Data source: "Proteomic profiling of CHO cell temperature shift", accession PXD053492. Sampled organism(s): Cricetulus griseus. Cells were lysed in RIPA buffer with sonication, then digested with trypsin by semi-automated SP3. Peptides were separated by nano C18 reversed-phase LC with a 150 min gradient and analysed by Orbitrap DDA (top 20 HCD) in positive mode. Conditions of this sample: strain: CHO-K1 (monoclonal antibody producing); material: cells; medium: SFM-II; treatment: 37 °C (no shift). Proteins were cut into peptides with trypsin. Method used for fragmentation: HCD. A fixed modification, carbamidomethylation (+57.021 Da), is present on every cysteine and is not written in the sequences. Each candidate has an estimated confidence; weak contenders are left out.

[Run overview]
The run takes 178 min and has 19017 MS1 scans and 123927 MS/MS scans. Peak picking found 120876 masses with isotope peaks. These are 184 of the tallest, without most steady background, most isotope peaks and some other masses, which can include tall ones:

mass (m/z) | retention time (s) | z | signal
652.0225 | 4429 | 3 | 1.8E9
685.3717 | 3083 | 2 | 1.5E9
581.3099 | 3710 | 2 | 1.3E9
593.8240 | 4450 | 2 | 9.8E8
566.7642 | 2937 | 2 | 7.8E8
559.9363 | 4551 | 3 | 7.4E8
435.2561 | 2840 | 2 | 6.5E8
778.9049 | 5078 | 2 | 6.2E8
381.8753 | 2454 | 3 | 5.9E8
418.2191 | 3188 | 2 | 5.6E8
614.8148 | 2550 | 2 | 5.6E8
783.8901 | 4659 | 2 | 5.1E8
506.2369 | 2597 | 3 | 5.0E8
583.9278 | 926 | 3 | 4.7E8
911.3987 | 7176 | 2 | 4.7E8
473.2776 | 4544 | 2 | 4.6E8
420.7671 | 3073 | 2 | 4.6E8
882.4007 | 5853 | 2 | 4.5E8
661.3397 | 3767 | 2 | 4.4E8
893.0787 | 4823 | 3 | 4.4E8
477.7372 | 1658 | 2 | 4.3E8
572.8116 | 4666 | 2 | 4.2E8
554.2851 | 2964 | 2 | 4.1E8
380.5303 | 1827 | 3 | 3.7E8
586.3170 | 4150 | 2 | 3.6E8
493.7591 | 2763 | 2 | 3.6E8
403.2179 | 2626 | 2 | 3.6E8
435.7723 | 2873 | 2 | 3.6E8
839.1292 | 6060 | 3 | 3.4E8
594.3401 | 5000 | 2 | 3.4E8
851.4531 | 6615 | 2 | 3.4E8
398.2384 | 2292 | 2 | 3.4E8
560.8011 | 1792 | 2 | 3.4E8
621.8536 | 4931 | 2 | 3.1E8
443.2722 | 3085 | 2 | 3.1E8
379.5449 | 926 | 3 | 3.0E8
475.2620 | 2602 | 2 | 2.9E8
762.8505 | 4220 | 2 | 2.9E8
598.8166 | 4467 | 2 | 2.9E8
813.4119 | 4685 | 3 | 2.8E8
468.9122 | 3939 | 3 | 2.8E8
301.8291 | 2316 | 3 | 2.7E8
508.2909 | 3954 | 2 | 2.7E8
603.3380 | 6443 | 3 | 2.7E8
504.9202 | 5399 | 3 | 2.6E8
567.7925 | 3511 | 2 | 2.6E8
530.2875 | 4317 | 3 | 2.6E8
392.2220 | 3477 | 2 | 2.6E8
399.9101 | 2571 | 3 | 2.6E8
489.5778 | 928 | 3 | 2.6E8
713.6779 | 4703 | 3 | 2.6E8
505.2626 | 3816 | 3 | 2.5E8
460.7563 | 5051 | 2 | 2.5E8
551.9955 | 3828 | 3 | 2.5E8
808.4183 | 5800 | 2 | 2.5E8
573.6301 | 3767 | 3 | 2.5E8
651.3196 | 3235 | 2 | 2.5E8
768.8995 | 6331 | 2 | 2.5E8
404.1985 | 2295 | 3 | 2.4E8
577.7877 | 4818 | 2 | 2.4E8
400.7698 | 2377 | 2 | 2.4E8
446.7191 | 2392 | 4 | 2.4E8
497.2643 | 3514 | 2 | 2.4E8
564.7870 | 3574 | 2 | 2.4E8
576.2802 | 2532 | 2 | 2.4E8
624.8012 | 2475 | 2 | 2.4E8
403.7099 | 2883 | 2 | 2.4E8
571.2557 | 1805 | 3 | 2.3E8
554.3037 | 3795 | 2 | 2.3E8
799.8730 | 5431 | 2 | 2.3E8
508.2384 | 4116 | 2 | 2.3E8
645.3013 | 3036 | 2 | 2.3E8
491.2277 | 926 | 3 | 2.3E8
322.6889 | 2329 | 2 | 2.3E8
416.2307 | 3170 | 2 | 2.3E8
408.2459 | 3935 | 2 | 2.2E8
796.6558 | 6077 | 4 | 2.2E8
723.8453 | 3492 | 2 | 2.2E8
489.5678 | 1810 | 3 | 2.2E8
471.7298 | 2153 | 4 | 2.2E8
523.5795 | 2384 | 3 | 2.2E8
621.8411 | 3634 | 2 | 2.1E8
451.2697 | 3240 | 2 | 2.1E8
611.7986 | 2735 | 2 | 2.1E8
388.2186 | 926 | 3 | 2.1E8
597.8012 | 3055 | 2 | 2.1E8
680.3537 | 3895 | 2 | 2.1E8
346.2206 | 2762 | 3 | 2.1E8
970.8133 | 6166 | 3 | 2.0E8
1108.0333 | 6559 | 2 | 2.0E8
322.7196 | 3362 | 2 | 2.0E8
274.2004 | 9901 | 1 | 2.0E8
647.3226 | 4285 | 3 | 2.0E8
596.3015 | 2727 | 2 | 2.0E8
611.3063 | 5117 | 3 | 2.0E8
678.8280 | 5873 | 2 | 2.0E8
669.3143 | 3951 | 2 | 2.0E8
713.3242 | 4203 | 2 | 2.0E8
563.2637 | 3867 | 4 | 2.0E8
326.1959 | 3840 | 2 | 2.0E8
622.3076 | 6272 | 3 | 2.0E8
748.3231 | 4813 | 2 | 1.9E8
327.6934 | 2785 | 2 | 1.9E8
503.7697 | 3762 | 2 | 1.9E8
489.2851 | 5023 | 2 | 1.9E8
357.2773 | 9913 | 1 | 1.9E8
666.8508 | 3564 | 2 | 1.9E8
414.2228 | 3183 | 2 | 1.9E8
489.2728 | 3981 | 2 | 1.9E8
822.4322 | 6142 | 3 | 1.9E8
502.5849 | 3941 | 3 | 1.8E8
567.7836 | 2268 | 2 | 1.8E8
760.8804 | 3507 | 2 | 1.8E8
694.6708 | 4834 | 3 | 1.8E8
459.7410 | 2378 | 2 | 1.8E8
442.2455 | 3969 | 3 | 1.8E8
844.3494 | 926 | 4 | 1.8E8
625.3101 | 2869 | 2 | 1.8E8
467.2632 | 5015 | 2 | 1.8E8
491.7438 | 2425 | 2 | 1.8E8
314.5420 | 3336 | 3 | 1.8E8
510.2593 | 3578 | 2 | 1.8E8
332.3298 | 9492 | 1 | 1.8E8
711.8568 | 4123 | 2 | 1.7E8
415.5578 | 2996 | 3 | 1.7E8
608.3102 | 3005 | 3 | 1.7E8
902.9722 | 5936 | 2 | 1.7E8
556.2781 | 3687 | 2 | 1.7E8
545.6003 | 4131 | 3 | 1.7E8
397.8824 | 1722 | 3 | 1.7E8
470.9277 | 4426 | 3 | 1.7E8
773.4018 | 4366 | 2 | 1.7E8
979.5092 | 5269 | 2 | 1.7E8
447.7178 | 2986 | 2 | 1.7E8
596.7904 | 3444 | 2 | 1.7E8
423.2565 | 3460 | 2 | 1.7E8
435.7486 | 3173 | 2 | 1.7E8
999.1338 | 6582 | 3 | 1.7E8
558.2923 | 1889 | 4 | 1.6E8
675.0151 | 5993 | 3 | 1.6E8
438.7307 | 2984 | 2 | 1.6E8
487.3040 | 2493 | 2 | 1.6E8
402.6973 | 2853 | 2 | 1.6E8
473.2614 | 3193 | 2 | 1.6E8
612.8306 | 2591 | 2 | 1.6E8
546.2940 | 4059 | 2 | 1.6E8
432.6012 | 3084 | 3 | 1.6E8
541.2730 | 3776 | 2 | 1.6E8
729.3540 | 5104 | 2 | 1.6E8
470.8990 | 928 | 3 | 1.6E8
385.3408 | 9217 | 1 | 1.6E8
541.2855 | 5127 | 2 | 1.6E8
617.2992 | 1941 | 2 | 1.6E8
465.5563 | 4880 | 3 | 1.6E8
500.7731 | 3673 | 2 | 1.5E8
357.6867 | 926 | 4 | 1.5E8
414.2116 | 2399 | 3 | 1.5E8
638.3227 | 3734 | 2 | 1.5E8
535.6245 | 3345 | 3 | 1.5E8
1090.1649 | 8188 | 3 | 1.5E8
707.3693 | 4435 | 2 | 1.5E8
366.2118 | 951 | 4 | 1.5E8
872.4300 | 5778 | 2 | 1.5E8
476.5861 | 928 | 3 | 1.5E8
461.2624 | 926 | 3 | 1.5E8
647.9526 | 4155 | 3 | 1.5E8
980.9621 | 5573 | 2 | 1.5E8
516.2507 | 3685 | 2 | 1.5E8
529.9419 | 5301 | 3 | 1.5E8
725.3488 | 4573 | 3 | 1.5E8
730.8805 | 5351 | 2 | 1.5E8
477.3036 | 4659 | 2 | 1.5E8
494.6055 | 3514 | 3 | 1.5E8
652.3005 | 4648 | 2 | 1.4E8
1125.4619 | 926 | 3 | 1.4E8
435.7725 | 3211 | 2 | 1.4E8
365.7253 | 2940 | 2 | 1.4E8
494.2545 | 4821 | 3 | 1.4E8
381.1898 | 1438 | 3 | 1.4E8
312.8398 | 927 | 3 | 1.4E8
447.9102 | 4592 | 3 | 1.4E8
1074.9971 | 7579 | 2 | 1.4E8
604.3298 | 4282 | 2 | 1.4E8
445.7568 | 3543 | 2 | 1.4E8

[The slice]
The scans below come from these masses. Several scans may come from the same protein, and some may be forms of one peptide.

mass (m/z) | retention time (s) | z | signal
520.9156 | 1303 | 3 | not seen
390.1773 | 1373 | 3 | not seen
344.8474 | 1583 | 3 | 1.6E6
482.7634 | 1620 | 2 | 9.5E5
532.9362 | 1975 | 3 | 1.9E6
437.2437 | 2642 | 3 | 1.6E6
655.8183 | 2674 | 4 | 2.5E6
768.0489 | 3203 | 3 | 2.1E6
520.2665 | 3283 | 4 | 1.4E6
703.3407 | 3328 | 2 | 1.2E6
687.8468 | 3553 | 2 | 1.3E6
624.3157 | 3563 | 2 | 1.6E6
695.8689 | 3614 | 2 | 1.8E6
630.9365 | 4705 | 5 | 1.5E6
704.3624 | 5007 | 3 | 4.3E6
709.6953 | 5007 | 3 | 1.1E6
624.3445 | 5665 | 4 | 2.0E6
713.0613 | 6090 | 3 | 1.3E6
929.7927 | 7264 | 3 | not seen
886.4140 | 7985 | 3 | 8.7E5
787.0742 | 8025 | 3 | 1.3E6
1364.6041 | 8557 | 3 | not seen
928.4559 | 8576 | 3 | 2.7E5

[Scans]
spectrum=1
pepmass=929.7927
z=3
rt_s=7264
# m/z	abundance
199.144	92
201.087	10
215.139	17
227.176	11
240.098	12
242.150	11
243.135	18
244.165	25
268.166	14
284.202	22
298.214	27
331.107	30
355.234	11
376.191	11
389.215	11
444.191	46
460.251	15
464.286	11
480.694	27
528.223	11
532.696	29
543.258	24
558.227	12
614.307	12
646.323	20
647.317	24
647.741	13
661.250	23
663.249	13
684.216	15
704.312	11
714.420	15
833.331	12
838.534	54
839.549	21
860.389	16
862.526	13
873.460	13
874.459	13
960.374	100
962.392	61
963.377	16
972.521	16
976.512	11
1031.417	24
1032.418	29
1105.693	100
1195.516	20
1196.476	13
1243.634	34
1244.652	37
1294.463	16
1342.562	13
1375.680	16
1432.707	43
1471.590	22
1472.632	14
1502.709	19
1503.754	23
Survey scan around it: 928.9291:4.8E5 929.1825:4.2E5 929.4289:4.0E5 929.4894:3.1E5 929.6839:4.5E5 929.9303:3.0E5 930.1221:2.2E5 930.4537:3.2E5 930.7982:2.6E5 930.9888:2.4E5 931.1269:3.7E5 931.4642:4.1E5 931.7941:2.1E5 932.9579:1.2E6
Fragment assignments: no ion series assigned
Suggested sequence: no confident match

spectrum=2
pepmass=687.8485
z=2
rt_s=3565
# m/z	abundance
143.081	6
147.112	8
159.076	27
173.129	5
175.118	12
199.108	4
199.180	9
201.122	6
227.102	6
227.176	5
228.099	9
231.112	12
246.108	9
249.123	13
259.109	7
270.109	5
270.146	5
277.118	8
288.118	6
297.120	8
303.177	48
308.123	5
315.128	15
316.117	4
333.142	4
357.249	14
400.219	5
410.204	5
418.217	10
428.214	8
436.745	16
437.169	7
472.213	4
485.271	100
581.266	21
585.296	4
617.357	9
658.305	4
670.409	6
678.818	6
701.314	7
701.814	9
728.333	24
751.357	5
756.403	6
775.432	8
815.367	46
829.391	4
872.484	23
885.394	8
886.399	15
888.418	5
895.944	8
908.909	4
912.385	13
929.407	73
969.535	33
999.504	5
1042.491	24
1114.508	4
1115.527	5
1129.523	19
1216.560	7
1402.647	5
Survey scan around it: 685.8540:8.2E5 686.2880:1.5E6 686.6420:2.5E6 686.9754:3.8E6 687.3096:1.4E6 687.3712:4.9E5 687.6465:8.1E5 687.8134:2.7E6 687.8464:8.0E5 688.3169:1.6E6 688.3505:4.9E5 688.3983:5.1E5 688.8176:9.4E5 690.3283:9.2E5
Fragment assignments:
- y11++, 485.271
- y11, 969.535
- y10, 872.484
- y10++, 436.745
- b9, 886.399
- a2, 249.123
- y7, 617.357
- y9, 775.432
- b2, 277.118
- y1, 147.112
- b2-H2O, 259.109
- y2-NH3, 201.122
- PPSAG internal, 410.204
Suggested sequence: EFEPPSAGAAVTAK
Confidence: 0.99
Likely co-fragmented peptide: TGSSLNSFYDQR, charge 2, m/z 687.81; its peaks: b2 159.076, y1 175.118, b3 246.108, y2 303.177, b4 333.142, y4 581.266, y5 728.333, y6 815.367, y7 929.407, y8 1042.491, y9 1129.523, y10 1216.560

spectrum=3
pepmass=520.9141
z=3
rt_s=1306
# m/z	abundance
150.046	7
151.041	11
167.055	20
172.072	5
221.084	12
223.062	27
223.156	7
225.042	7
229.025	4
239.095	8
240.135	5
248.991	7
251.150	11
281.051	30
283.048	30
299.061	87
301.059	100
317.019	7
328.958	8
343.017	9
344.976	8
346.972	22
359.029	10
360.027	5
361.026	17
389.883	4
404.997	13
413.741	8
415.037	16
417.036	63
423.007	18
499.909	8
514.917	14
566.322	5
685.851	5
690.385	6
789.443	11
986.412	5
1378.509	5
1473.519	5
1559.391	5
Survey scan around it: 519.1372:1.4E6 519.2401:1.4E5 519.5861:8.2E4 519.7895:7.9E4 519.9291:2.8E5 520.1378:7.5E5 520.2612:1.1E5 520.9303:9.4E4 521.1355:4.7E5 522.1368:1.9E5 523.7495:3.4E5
Fragment assignments: no ion series assigned
Suggested sequence: no confident match

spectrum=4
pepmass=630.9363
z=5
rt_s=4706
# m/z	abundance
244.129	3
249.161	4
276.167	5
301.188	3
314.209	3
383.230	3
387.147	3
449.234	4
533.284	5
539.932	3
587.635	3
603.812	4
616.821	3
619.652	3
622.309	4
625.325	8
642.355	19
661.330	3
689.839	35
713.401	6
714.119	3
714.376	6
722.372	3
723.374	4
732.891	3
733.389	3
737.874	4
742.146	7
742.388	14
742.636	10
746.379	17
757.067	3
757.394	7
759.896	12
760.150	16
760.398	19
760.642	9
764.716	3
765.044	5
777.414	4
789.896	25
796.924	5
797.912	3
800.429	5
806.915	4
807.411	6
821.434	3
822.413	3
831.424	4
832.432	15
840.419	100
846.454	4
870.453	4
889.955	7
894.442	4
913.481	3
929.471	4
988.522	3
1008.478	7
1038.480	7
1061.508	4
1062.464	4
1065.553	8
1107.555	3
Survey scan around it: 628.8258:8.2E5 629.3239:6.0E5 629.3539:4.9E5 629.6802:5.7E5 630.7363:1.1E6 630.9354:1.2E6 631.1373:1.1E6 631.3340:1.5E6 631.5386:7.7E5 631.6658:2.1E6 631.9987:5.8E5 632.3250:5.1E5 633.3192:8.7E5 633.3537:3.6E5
Fragment assignments:
- y23+++, 832.432
- y10, 1065.553
- b15++, 796.924
- y10++, 533.284
- y4, 449.234
- y24+++, 870.453
- y7 isotope, 723.374
- y2-NH3, 244.129
- b14++ isotope, 733.389
- y8, 821.434
- y7, 722.372
- y21+++, 757.067
- b14++, 732.891
Suggested sequence: IALDKNPETRPSAAQLLEHPFVSSVTSNK as its M+1 isotope
Confidence: 0.90

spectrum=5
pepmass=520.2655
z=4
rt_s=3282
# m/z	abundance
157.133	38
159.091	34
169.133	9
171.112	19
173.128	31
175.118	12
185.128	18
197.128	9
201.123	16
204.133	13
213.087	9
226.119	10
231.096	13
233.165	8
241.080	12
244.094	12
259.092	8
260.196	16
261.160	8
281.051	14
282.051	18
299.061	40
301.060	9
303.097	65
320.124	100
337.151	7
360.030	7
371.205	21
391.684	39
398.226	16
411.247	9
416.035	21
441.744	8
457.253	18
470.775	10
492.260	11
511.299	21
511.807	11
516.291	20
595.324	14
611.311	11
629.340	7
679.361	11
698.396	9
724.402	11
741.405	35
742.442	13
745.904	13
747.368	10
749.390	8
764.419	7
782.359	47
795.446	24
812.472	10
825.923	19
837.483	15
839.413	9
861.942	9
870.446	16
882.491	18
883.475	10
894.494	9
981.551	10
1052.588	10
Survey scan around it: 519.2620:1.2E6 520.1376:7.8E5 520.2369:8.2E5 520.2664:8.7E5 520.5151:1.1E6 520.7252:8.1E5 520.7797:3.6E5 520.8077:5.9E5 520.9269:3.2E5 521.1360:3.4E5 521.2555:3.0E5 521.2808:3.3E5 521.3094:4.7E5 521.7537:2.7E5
Fragment assignments:
- a2, 157.133
- y7, 795.446
- y15++, 825.923
- b2, 185.128
- y8, 882.491
- y7++, 398.226
- y11++, 595.324
- y14++, 745.904
- y1, 175.118
- y9, 981.551
- y10, 1052.588
- y3, 411.247
- y6, 698.396
- y8++, 441.744
Suggested sequence: LAGDACTSLHAVSPSTVHVR
Confidence: 0.99

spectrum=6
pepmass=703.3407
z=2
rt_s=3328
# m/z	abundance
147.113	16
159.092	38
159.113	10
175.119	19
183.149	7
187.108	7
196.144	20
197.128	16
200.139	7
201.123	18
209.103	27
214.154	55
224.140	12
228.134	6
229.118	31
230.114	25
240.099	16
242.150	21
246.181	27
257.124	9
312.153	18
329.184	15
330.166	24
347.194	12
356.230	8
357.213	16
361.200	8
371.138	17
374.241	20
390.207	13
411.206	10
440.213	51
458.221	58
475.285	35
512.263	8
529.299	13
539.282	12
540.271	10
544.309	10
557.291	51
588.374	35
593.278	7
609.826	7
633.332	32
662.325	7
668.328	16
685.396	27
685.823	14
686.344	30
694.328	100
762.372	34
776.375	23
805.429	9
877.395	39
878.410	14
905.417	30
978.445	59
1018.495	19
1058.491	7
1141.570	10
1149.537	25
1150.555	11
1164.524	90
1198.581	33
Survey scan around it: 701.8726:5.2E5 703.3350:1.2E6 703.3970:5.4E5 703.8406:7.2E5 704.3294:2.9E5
Fragment assignments:
- parent-H2O++, 694.328
- y10, 1164.524
- y9, 978.445
- a2, 214.154
- y8, 877.395
- imm. W, 159.092
- y7, 762.372
- y6, 633.332
- b2, 242.150
- y1, 175.119
- y3, 390.207
- b2-H2O, 224.140
- b3-NH3, 411.206
Suggested sequence: QIWTDEGSVSQR
Confidence: 0.90
Likely co-fragmented peptide: QQMLENQMEVR, charge 2, m/z 703.33; its peaks: b2 257.124, y5 662.325, y7 905.417, y8 1018.495, y9 1149.537

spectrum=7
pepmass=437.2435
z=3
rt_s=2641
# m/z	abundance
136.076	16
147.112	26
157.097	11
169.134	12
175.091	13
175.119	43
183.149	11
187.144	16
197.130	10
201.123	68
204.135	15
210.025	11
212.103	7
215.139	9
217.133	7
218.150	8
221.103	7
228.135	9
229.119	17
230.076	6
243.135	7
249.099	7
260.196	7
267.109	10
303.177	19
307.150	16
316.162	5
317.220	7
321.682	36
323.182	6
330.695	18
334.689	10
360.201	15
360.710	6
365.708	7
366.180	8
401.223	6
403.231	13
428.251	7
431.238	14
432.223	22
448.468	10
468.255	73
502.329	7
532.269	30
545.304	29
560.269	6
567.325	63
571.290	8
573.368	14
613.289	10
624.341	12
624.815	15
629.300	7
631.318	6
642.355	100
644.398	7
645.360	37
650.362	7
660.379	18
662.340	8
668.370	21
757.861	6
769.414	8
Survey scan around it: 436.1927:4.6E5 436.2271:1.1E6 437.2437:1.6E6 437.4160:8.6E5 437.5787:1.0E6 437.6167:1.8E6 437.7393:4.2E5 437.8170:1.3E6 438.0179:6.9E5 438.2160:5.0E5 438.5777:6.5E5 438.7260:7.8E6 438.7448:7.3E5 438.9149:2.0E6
Fragment assignments:
- y5, 642.355
- b4, 468.255
- VT internal, 201.123
- b5, 567.325
- y1, 175.119
- y5++, 321.682
- y4, 545.304
- y3, 432.223
- b6, 668.370
- y2, 303.177
- parent-H2O+++, 431.238
- y5-H2O, 624.341
- PV-CO internal, 169.134
- PV internal, 197.130
- b6++, 334.689
- LE-CO internal, 215.139
- LE internal, 243.135
- b6-H2O, 650.362
Suggested sequence: RPVDVTPLEQR
Confidence: 0.99

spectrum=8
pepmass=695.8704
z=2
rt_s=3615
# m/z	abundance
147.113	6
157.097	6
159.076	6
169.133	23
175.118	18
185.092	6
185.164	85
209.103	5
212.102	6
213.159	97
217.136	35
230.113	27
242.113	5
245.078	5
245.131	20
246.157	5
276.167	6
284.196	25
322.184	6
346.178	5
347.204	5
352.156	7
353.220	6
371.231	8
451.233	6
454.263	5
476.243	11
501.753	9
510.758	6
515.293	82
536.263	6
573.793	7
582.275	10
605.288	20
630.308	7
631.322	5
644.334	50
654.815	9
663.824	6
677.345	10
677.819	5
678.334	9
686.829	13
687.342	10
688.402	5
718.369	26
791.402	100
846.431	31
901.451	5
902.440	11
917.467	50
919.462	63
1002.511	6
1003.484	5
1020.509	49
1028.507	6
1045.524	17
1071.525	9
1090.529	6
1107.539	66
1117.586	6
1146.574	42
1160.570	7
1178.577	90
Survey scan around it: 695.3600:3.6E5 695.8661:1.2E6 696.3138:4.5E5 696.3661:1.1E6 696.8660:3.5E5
Fragment assignments:
- y7, 791.402
- b2, 213.159
- y11, 1178.577
- a2, 185.164
- y5, 515.293
- y10, 1107.539
- y8, 919.462
- y6, 644.334
- y9, 1020.509
- TQ internal, 230.113
- b3, 284.196
- y1, 175.118
- y8-NH3, 902.440
- y9-H2O++, 501.753
- b4, 371.231
- y11-H2O, 1160.570
- y8-H2O++, 451.233
- b4-H2O, 353.220
- TQ-H2O internal, 212.102
- y9++, 510.758
- AS internal, 159.076
- b5-H2O, 454.263
- y2, 246.157
- y9-NH3, 1003.484
- y8-H2O, 901.451
Suggested sequence: VLASTQFEPTAAR
Confidence: 0.99

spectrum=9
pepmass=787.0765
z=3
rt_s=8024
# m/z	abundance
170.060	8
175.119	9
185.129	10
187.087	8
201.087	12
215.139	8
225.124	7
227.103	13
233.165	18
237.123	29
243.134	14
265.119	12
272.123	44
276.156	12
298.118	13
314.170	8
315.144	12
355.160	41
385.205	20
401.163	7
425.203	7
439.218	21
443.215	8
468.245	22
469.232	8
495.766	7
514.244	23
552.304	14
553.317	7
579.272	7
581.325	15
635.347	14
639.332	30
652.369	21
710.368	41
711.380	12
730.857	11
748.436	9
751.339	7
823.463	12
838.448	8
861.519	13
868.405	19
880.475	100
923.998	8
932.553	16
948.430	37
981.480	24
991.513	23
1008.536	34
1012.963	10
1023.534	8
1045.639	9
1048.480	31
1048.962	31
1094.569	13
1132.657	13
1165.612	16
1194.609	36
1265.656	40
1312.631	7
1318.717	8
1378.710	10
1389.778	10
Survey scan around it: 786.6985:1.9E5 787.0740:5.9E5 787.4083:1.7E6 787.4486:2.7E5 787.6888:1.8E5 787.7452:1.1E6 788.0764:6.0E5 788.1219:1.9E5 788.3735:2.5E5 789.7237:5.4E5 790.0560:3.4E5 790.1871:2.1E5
Fragment assignments:
- y8, 880.475
- b3, 272.123
- y6, 710.368
- PEQ internal, 355.160
- y11, 1265.656
- y10, 1194.609
- y9, 1008.536
- y5, 639.332
- b9, 981.480
- y9-NH3, 991.513
- b5, 514.244
- PEQL internal, 468.245
- y3, 439.218
- b4, 385.205
- b8, 868.405
- b11, 1165.612
- PEQLL internal, 581.325
- y4, 552.304
- EL internal, 243.134
- b10, 1094.569
- EP internal, 227.103
- y7, 823.463
- AE internal, 201.087
- y2, 276.156
- WQ internal, 315.144
- y12, 1378.710
- LA internal, 185.129
- EL-CO internal, 215.139
- AEL internal, 314.170
- AELE internal, 443.215
- EL-H2O internal, 225.124
- y9-H2O++, 495.766
Suggested sequence: AAELEPEQLLAWQGLASLYEK
Confidence: 0.99

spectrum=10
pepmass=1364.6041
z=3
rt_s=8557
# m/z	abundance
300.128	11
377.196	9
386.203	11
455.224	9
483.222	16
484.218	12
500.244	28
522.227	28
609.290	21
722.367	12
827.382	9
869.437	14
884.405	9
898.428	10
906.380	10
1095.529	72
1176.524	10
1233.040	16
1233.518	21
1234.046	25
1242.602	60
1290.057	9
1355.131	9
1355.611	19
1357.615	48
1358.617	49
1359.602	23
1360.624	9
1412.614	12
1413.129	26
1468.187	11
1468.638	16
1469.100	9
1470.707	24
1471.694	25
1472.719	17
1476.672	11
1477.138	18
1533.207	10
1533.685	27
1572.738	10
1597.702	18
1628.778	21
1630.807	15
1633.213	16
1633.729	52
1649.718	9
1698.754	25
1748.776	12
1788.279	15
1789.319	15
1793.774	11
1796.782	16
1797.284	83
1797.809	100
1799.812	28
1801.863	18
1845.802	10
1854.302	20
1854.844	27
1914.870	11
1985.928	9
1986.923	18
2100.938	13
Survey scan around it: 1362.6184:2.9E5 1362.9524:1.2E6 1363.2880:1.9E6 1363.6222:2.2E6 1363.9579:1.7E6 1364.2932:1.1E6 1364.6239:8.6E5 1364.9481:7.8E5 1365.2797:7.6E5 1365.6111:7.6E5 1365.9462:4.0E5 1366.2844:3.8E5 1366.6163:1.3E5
Fragment assignments:
- y9, 1095.529
- y10, 1242.602
- y29++ isotope, 1633.729
- parent-H2O+++, 1358.617
- y11, 1357.615
- b5, 500.244
- y12, 1470.707
- y5, 609.290
- y14, 1628.778
- y28++, 1597.702
- y18 isotope, 1986.923
- y29++, 1633.213
- y22++, 1233.040
- b5-NH3, 483.222
- y32++, 1796.782
- y32-NH3++, 1788.279
- y7, 869.437
- y19, 2100.938
- y6, 722.367
- y25++, 1412.614
- y17, 1914.870
- GQN internal, 300.128
- b4, 386.203
- b9, 898.428
- y27++, 1533.207
- y18, 1985.928
- y3, 377.196
- b8, 827.382
Suggested sequence: SLGQNPTEAELQDMINEVDADGNGTIDFPEFLTMMAR with a sodium ion in place of a proton (+21.982 Da); the site is not settled
Confidence: 0.90

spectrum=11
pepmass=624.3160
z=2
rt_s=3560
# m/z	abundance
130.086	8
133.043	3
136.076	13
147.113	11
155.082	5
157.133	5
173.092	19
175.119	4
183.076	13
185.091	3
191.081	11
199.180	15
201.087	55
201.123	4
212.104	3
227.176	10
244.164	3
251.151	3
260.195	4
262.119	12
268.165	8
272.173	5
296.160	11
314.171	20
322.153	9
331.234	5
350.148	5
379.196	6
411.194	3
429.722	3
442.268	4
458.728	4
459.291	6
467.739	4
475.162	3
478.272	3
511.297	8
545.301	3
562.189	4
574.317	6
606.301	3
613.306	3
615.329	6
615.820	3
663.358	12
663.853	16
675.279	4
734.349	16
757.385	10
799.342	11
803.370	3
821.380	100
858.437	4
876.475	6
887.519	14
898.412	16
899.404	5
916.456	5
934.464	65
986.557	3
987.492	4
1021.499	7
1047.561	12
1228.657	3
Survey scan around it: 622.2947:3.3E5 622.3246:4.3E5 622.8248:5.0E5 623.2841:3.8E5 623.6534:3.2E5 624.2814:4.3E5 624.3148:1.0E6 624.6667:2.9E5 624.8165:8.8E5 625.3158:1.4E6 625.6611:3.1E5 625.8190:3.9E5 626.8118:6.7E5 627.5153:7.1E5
Fragment assignments:
- y7, 821.380
- y8, 934.464
- b2, 201.087
- b3, 314.171
- a2, 173.092
- y6, 734.349
- IL-CO internal, 199.180
- b2-H2O, 183.076
- y1, 147.113
- b3-H2O, 296.160
- IL internal, 227.176
- y1-NH3, 130.086
- y4, 459.291
- y5, 574.317
- y3, 331.234
- y8-H2O, 916.456
- y8-H2O++, 458.728
- y2, 260.195
- y4-NH3, 442.268
- y8++, 467.739
- LS internal, 201.123
- imm. C(cam), 133.043
- y7-H2O, 803.370
- y7++, 411.194
- CDQA internal, 475.162
Suggested sequence: EAILSCDQALK
Confidence: 0.99

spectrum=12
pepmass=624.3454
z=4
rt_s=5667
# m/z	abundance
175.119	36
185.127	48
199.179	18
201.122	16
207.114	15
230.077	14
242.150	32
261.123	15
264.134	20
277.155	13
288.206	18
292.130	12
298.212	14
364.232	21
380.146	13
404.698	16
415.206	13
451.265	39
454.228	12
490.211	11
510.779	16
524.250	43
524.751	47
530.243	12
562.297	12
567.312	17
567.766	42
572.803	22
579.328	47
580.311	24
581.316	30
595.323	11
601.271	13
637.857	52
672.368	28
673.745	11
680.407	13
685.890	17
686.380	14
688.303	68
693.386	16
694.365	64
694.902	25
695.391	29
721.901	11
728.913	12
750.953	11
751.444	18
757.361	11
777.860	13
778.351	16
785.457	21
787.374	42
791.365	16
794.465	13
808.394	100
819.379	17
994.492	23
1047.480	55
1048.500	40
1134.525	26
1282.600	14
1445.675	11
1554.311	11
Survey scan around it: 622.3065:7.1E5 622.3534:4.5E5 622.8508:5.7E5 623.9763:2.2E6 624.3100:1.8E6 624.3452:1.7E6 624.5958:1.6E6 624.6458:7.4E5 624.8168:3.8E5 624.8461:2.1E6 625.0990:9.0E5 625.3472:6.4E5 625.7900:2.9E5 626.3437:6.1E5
Fragment assignments:
- y6, 808.394
- y5, 694.365
- b11++, 637.857
- y4, 579.328
- y3, 451.265
- y1, 175.119
- b10++, 581.316
- b5, 580.311
- y8, 994.492
- b10-NH3++, 572.803
- b3, 364.232
- b14-H2O++, 785.457
- QY-CO internal, 264.134
- a2, 199.179
- y2, 288.206
- b12-NH3++, 685.890
- PENIL internal, 567.312
- LS internal, 201.122
- y6-NH3, 791.365
- y6++, 404.698
- b6, 693.386
- ND internal, 230.077
- b14++, 794.465
- YI internal, 277.155
- QY internal, 292.130
- b5-H2O, 562.297
- y7++, 454.228
- b13++, 750.953
Suggested sequence: IIHTDIKPENILLSVNDQYIR
Confidence: 0.99
Likely co-fragmented peptide: ALIQYFSPYVSADMHK, charge 3, m/z 623.97; its peaks: b2 185.127, b3 298.212, y6 688.303, y7 787.374, y10 1134.525

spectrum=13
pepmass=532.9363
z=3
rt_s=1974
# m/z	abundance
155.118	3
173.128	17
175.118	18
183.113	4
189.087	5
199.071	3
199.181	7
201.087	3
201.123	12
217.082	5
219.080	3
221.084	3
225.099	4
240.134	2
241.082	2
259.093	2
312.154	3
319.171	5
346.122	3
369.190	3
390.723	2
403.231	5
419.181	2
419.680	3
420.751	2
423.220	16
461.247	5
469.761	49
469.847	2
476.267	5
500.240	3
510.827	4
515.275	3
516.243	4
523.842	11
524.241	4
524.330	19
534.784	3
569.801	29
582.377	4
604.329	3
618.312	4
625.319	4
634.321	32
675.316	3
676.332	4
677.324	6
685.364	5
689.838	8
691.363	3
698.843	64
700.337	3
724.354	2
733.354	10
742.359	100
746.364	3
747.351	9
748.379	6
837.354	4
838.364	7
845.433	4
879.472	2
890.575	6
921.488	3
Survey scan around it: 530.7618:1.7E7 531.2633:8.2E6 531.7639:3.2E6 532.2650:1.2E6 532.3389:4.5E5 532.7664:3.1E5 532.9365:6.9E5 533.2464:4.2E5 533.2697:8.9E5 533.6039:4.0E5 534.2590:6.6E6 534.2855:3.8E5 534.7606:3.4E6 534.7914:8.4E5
Fragment assignments:
- y13++, 742.359
- y12++, 698.843
- y8++, 469.761
- y11++, 634.321
- y10++, 569.801
- y1, 175.118
- a2, 173.128
- y11+++, 423.220
- b2, 201.123
- y13-H2O++, 733.354
- y12-H2O++, 689.838
- y8-NH3++, 461.247
- SE-CO internal, 189.087
- SE internal, 217.082
- y6, 685.364
- b2-H2O, 183.113
- y11-H2O++, 625.319
- SE-H2O internal, 199.071
- y8-NH3, 921.488
- b3-H2O, 312.154
- SEE internal, 346.122
- EA internal, 201.087
- y3-NH3, 369.190
- EE internal, 259.093
- EE-H2O internal, 241.082
Suggested sequence: LSEEAEPRPTTPNR
Confidence: 0.99

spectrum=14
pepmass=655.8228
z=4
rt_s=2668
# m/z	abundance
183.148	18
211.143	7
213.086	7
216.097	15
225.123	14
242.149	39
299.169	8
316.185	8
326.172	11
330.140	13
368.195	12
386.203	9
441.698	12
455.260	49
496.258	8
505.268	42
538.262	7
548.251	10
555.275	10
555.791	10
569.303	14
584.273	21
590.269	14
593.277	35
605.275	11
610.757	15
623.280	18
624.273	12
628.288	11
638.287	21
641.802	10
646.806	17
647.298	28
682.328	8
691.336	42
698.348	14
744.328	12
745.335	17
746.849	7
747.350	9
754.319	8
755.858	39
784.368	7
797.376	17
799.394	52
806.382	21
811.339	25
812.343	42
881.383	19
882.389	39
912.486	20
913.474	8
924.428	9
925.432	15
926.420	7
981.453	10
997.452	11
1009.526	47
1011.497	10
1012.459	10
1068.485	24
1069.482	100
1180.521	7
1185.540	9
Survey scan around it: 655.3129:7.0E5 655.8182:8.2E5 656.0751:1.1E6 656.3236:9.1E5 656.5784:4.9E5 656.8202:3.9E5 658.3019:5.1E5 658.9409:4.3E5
Fragment assignments:
- y7, 799.394
- y4, 455.260
- y9, 1009.526
- b12++, 691.336
- y9++, 505.268
- b13++, 755.858
- b10++, 593.277
- b14++, 806.382
- b10-H2O++, 584.273
- y8, 912.486
- PL-CO internal, 183.148
- b14-H2O++, 797.376
- y17-H2O++, 925.432
- y6, 698.348
- y5, 569.303
- b6-H2O++, 368.195
- PVE internal, 326.172
- b11++, 641.802
- y10++, 555.791
- PLTEN internal, 555.275
- b13-NH3++, 747.350
- b10, 1185.540
- y9-H2O++, 496.258
- b12-H2O++, 682.328
- b13-H2O++, 746.849
- PL internal, 211.143
Suggested sequence: RPNKQEESESPVETPLTENPPNK
Confidence: 0.90
Likely co-fragmented peptide: LQGSIGMGTCASK, charge 2, m/z 655.32; its peaks: b2 242.149, b3 299.169, b4 386.203, y6 623.280, y7 754.319, y8 811.339, y9 924.428, y11 1068.485

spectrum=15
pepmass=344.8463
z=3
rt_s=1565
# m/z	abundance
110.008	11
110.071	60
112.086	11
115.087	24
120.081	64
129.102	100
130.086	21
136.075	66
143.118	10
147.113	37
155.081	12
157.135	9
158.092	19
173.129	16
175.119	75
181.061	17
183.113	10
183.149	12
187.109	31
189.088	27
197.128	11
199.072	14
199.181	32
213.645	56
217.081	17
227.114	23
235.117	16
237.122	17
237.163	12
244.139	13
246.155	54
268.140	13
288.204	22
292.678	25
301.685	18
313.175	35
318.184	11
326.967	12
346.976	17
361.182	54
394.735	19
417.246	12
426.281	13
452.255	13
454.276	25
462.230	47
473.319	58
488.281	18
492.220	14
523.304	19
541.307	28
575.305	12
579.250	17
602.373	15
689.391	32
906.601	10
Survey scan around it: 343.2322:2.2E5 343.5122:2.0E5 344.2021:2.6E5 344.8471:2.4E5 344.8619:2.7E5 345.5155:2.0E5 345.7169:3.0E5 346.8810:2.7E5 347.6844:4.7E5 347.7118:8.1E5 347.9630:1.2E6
Fragment assignments:
- y1, 175.119
- y2, 246.155
- y3, 361.182
- b5, 541.307
- b4, 454.276
- b2-NH3, 227.114
- b5-H2O, 523.304
- y1-NH3, 158.092
- y5, 579.250
- y4, 492.220
- b2, 244.139
- a4, 426.281
- imm. R-NH3, 112.086
Suggested sequence: SRPLSMDAR
Confidence: 0.99

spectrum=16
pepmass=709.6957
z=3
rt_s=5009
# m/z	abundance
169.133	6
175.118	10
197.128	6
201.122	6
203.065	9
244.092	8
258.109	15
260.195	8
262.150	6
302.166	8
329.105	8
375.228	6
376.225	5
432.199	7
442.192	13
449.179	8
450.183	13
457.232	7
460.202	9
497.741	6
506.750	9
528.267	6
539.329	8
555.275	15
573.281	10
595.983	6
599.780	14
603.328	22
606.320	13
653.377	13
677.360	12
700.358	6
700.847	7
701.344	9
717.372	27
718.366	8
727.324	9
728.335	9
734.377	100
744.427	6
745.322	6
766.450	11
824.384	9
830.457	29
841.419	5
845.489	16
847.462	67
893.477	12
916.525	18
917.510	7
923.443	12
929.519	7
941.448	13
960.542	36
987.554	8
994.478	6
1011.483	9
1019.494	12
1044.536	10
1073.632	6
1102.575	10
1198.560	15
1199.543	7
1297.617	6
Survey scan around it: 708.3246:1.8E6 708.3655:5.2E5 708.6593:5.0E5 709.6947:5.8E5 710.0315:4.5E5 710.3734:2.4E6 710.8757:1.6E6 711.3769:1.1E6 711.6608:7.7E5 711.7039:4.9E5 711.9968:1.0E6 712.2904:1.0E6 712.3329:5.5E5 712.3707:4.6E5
Fragment assignments:
- y7, 830.457
- y6, 717.372
- y5, 603.328
- b12, 1198.560
- b3, 258.109
- b12++, 599.780
- b9, 941.448
- b9-H2O, 923.443
- y7-CH4SO, 766.450
- y1, 175.118
- y9, 1044.536
- b8-H2O, 824.384
- b7-H2O, 727.324
- b10++, 506.750
- y5-CH4SO, 539.329
- y5++, 302.166
- y8, 929.519
- b10-H2O, 994.478
- b7, 745.322
- b13, 1297.617
- y6-NH3, 700.358
- b10-H2O++, 497.741
Suggested sequence: EAGTKEEPVAADVINPM[Oxidation]ALR
Confidence: 0.99
Likely co-fragmented peptide: SDGSLLLGASSLSGR, charge 2, m/z 710.37; its peaks: b2 203.065, b5 460.202, b6 573.281, y6 606.320, y8 734.377, y9 847.462, y10 960.542, y11 1073.632

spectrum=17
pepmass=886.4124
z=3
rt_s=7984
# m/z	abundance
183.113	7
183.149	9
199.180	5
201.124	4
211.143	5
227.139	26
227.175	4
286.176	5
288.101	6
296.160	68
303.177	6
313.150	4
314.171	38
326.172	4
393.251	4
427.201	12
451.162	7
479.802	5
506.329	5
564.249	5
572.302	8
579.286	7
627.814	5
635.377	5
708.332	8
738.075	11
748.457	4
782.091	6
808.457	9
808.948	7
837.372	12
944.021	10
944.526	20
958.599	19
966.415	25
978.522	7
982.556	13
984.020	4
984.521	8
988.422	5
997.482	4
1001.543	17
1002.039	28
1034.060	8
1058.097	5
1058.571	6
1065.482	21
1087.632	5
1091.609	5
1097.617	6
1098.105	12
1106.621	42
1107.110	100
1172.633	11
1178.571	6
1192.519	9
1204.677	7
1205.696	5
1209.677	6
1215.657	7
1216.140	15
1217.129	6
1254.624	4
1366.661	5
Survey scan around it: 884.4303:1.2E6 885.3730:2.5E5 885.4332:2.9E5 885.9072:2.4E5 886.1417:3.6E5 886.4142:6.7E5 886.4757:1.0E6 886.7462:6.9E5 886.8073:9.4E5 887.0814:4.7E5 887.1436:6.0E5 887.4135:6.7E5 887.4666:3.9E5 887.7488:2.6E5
Fragment assignments:
- y7, 966.415
- y8, 1065.482
- y6, 837.372
- b10, 1192.519
- y5, 708.332
- y4, 579.286
- y2, 303.177
- y9, 1178.571
- b8, 988.422
- a2, 199.180
- b2, 227.175
Suggested sequence: LLEEMDQEFGVSTLVEEEFEQR
Confidence: 0.90

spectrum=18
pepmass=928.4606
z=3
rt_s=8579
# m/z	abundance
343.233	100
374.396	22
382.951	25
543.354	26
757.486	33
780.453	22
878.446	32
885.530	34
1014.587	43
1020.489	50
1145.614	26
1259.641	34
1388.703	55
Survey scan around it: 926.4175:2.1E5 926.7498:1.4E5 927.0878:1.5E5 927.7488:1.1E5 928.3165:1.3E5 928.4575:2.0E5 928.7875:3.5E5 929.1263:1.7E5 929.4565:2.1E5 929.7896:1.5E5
Fragment assignments:
- y3, 343.233
- y12, 1388.703
- b10, 1020.489
- y9, 1014.587
- y11, 1259.641
- y8, 885.530
- y7, 757.486
- y5, 543.354
- y10, 1145.614
Suggested sequence: ATFNSDTGLLMMIENMEQTLSLPVK
Confidence: 0.90

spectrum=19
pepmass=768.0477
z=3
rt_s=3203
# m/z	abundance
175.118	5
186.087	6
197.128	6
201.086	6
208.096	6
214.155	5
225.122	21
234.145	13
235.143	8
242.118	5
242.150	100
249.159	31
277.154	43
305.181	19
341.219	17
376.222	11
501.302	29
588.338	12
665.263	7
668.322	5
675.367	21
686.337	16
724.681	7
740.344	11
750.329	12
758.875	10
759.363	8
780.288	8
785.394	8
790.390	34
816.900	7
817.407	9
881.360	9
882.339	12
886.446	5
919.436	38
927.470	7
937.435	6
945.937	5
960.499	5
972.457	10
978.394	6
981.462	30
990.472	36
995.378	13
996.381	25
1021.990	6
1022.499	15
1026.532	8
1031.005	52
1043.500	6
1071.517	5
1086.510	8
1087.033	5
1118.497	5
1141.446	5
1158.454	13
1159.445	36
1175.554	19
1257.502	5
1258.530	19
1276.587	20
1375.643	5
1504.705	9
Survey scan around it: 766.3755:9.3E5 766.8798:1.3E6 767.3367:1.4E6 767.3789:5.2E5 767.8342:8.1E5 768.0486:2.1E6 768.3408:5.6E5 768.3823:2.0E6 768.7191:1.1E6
Fragment assignments:
- b2, 242.150
- y20++, 1031.005
- y9, 919.436
- y10, 990.472
- y8, 790.390
- y19++, 981.462
- y5, 501.302
- y7, 675.367
- b2-NH3, 225.122
- y13, 1276.587
- y3, 305.181
- y12, 1175.554
- b3, 341.219
- y20-NH3++, 1022.499
- y2, 234.145
- y6, 588.338
- y10-H2O, 972.457
- y16++ isotope, 817.407
- y15, 1504.705
- y21-NH3++, 1086.510
- b9, 1026.532
- y16++, 816.900
- b8, 927.470
- AE internal, 201.086
- y20-H2O++, 1021.990
- PV internal, 197.128
- GQ internal, 186.087
- y18-NH3++, 937.435
- y18++, 945.937
- y14, 1375.643
- a2, 214.155
Suggested sequence: IQVAEEKEVTGQAEDSSPVASK
Confidence: 0.99

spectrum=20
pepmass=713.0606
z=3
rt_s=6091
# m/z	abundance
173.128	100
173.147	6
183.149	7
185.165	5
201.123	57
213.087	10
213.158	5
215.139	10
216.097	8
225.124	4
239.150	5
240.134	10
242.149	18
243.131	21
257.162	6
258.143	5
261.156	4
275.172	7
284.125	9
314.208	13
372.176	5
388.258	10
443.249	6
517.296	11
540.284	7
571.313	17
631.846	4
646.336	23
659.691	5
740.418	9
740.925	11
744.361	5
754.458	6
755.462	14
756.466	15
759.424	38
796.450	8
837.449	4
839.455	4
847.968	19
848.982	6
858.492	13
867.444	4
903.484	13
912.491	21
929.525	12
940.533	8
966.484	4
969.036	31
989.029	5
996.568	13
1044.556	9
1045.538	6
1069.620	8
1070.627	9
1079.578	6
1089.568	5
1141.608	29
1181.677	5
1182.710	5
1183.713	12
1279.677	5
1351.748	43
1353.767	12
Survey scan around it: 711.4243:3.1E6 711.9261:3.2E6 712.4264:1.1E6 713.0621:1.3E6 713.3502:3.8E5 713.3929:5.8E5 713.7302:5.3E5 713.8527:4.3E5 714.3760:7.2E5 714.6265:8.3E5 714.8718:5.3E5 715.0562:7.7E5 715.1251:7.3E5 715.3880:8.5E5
Fragment assignments:
- a2, 173.128
- b2, 201.123
- y12, 1351.748
- y6, 759.424
- y17++, 969.036
- y10, 1141.608
- y5, 646.336
- y16++, 912.491
- y15++, 847.968
- LQ internal, 242.149
- y10++, 571.313
- b9, 996.568
- y7, 858.492
- b3, 314.208
- y16-H2O++, 903.484
- y8, 929.525
- y4, 517.296
- y13++ isotope, 740.925
- PD internal, 213.087
- y3, 388.258
- y13++, 740.418
- PDA internal, 284.125
- y9, 1044.556
- SQ internal, 216.097
- y2, 275.172
- b4, 443.249
- y2-H2O, 257.162
- b12, 1279.677
- VL-CO internal, 185.165
- y2-NH3, 258.143
- LEE internal, 372.176
- VL internal, 213.158
- y15-NH3++, 839.455
Suggested sequence: SLLESQKPLPDAVLEELQK
Confidence: 0.99

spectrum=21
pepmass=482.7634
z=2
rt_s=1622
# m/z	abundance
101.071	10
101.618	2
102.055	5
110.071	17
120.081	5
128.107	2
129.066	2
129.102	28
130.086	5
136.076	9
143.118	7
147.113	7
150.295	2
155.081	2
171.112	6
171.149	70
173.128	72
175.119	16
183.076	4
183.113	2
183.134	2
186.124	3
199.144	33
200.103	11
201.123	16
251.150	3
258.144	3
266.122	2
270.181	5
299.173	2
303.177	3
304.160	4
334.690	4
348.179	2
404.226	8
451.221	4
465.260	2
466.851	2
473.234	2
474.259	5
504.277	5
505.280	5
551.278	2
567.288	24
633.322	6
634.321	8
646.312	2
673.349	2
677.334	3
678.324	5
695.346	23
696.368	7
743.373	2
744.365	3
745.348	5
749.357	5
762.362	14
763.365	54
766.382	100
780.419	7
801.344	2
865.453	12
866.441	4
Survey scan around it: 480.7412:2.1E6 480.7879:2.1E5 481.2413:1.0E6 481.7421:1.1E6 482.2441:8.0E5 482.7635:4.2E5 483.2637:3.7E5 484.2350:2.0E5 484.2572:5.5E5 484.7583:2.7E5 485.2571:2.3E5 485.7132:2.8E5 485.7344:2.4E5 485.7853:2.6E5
Fragment assignments:
- y6, 766.382
- a2, 171.149
- b2, 199.144
- y4, 567.288
- y5, 695.346
- y1, 175.119
- y7, 865.453
- AQ internal, 200.103
- imm. Q, 101.071
- imm. Y, 136.076
- y3, 404.226
- VA-CO internal, 143.118
- VA internal, 171.112
- b3, 270.181
- y6-NH3, 749.357
- y5-NH3, 678.324
- y2, 303.177
- y5-H2O, 677.334
- VAQ internal, 299.173
- y5++, 348.179
Suggested sequence: VVAQYTQR
Confidence: 0.99

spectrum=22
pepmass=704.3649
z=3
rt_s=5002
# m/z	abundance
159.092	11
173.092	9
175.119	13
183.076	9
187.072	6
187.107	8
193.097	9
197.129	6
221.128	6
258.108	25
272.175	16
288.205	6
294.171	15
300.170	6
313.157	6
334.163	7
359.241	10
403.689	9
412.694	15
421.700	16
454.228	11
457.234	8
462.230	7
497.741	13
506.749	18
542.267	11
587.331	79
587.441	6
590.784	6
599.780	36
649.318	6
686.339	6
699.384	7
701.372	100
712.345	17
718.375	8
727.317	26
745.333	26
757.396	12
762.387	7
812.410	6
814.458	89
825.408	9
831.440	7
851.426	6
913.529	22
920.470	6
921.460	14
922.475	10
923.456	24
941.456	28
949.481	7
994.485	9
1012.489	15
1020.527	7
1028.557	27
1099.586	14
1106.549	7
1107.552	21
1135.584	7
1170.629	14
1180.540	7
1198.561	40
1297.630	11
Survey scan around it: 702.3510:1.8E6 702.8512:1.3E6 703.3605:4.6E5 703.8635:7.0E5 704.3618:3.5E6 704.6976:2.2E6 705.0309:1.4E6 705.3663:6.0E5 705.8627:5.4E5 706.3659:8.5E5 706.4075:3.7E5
Relative to scan 16, the neutral mass is about 15.99 Da lighter. Shared peaks include that scan's b3, b7, b9, b10++, b12, b12++, b13 and y1. Shifted by that mass, divided by the ion's charge: scan 16's y5 to 587.331, y5++ to 294.171, y6 to 701.372, y7 to 814.458, y8 to 913.529.
Fragment assignments:
- y6, 701.372
- y7, 814.458
- y5, 587.331
- b12, 1198.561
- b12++, 599.780
- b9, 941.456
- y9, 1028.557
- b7-H2O, 727.317
- b7, 745.333
- b3, 258.108
- b9-H2O, 923.456
- y8, 913.529
- b10++, 506.749
- b8++, 421.700
- b8-H2O++, 412.694
- y5++, 294.171
- b10, 1012.489
- y11, 1170.629
- y10, 1099.586
- y1, 175.119
- b10-H2O++, 497.741
- b11++, 542.267
- b13, 1297.630
- PVAAD internal, 454.228
- y3, 359.241
- b2-H2O, 183.076
- a2, 173.092
- b10-H2O, 994.485
- b12-H2O, 1180.540
- b9-H2O++, 462.230
- b12-H2O++, 590.784
- PV internal, 197.129
- b13++, 649.318
- y2, 288.205
- AD internal, 187.072
Suggested sequence: EAGTKEEPVAADVINPMALR
Confidence: 0.99

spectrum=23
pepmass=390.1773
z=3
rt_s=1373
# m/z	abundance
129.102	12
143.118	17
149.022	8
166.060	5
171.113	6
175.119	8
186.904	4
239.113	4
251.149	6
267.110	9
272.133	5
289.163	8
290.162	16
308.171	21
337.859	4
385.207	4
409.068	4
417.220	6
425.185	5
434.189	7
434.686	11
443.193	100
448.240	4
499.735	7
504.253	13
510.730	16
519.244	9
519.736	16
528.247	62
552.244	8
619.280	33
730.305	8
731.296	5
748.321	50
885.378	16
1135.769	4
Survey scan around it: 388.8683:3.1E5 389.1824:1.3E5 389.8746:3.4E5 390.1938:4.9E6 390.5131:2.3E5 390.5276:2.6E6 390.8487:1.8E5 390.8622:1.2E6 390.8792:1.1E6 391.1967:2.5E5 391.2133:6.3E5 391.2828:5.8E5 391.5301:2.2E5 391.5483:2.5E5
Fragment assignments: no ion series assigned
Suggested sequence: unknown
Seems to contain ions of: LGIHEDSQNR, charge 3, m/z 390.19; its peaks: b2 171.113, y1 175.119, y2 289.163, y3 417.220, y4 504.253, y5 619.280, y6 748.321, y7 885.378

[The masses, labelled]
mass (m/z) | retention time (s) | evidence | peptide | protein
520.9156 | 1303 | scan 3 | unknown | -
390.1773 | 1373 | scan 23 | unknown | -
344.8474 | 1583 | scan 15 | SRPLSMDAR | Stk10
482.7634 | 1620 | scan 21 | VVAQYTQR | Ttc37
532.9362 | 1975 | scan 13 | LSEEAEPRPTTPNR | Stk10
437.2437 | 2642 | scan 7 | RPVDVTPLEQR | Ccdc90b
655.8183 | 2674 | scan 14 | RPNKQEESESPVETPLTENPPNK | Srpk1
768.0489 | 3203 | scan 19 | IQVAEEKEVTGQAEDSSPVASK | Stk10
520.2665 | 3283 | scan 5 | LAGDACTSLHAVSPSTVHVR | Ttc37
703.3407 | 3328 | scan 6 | QIWTDEGSVSQR | Erap1
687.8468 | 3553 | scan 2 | EFEPPSAGAAVTAK | Lnpk
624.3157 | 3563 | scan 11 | EAILSCDQALK | Ttc37
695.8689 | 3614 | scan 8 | VLASTQFEPTAAR | Erap1
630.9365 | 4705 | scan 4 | IALDKNPETRPSAAQLLEHPFVSSVTSNK as its M+1 isotope | Stk10
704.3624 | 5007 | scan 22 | EAGTKEEPVAADVINPMALR | Sart1
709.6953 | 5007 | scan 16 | EAGTKEEPVAADVINPM[Oxidation]ALR | Sart1
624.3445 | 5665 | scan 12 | IIHTDIKPENILLSVNDQYIR | Srpk1
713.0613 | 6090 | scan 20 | SLLESQKPLPDAVLEELQK | Ttc37
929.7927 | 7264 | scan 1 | unknown | -
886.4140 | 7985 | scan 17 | LLEEMDQEFGVSTLVEEEFEQR | Sart1
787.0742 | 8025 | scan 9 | AAELEPEQLLAWQGLASLYEK | Ttc37
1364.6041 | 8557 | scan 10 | SLGQNPTEAELQDMINEVDADGNGTIDFPEFLTMMAR, carrying a sodium ion in place of a proton (+21.982 Da) at an undetermined site | Calm1
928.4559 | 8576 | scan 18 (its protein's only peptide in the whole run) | ATFNSDTGLLMMIENMEQTLSLPVK | Alpha-mannosidase (A0A061IEI3) (rests on one peptide)

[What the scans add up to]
- Scans 4, 13, 15 and 19: 4 peptides of non-specific serine/threonine protein kinase (Stk10, A0A9J7GAF4). These scans cover residues 273-301, 416-446 and 944-957 of its 970 residues.
- Scans 5, 9, 11, 20 and 21: 5 peptides of Superkiller complex protein 3 (Ttc37, G3H761). These scans cover residues 66-86, 324-334, 719-738, 1201-1208 and 1372-1390 of its 1563 residues.
- Scans 6 and 8: 2 peptides of Aminopeptidase (Erap1, A0A9J7FHF3). These scans cover residues 177-189 and 715-726 of its 941 residues.
- Scans 12 and 14: 2 peptides of non-specific serine/threonine protein kinase (Srpk1, A0A9J7F0Y2). These scans cover residues 261-281 and 354-376 of its 701 residues.
- Scans 16, 17 and 22: 2 peptides of Squamous cell carcinoma antigen recognized by T cells 1 (Sart1, A0A8C2MUT3). These scans cover residues 143-162 and 223-244 of its 807 residues.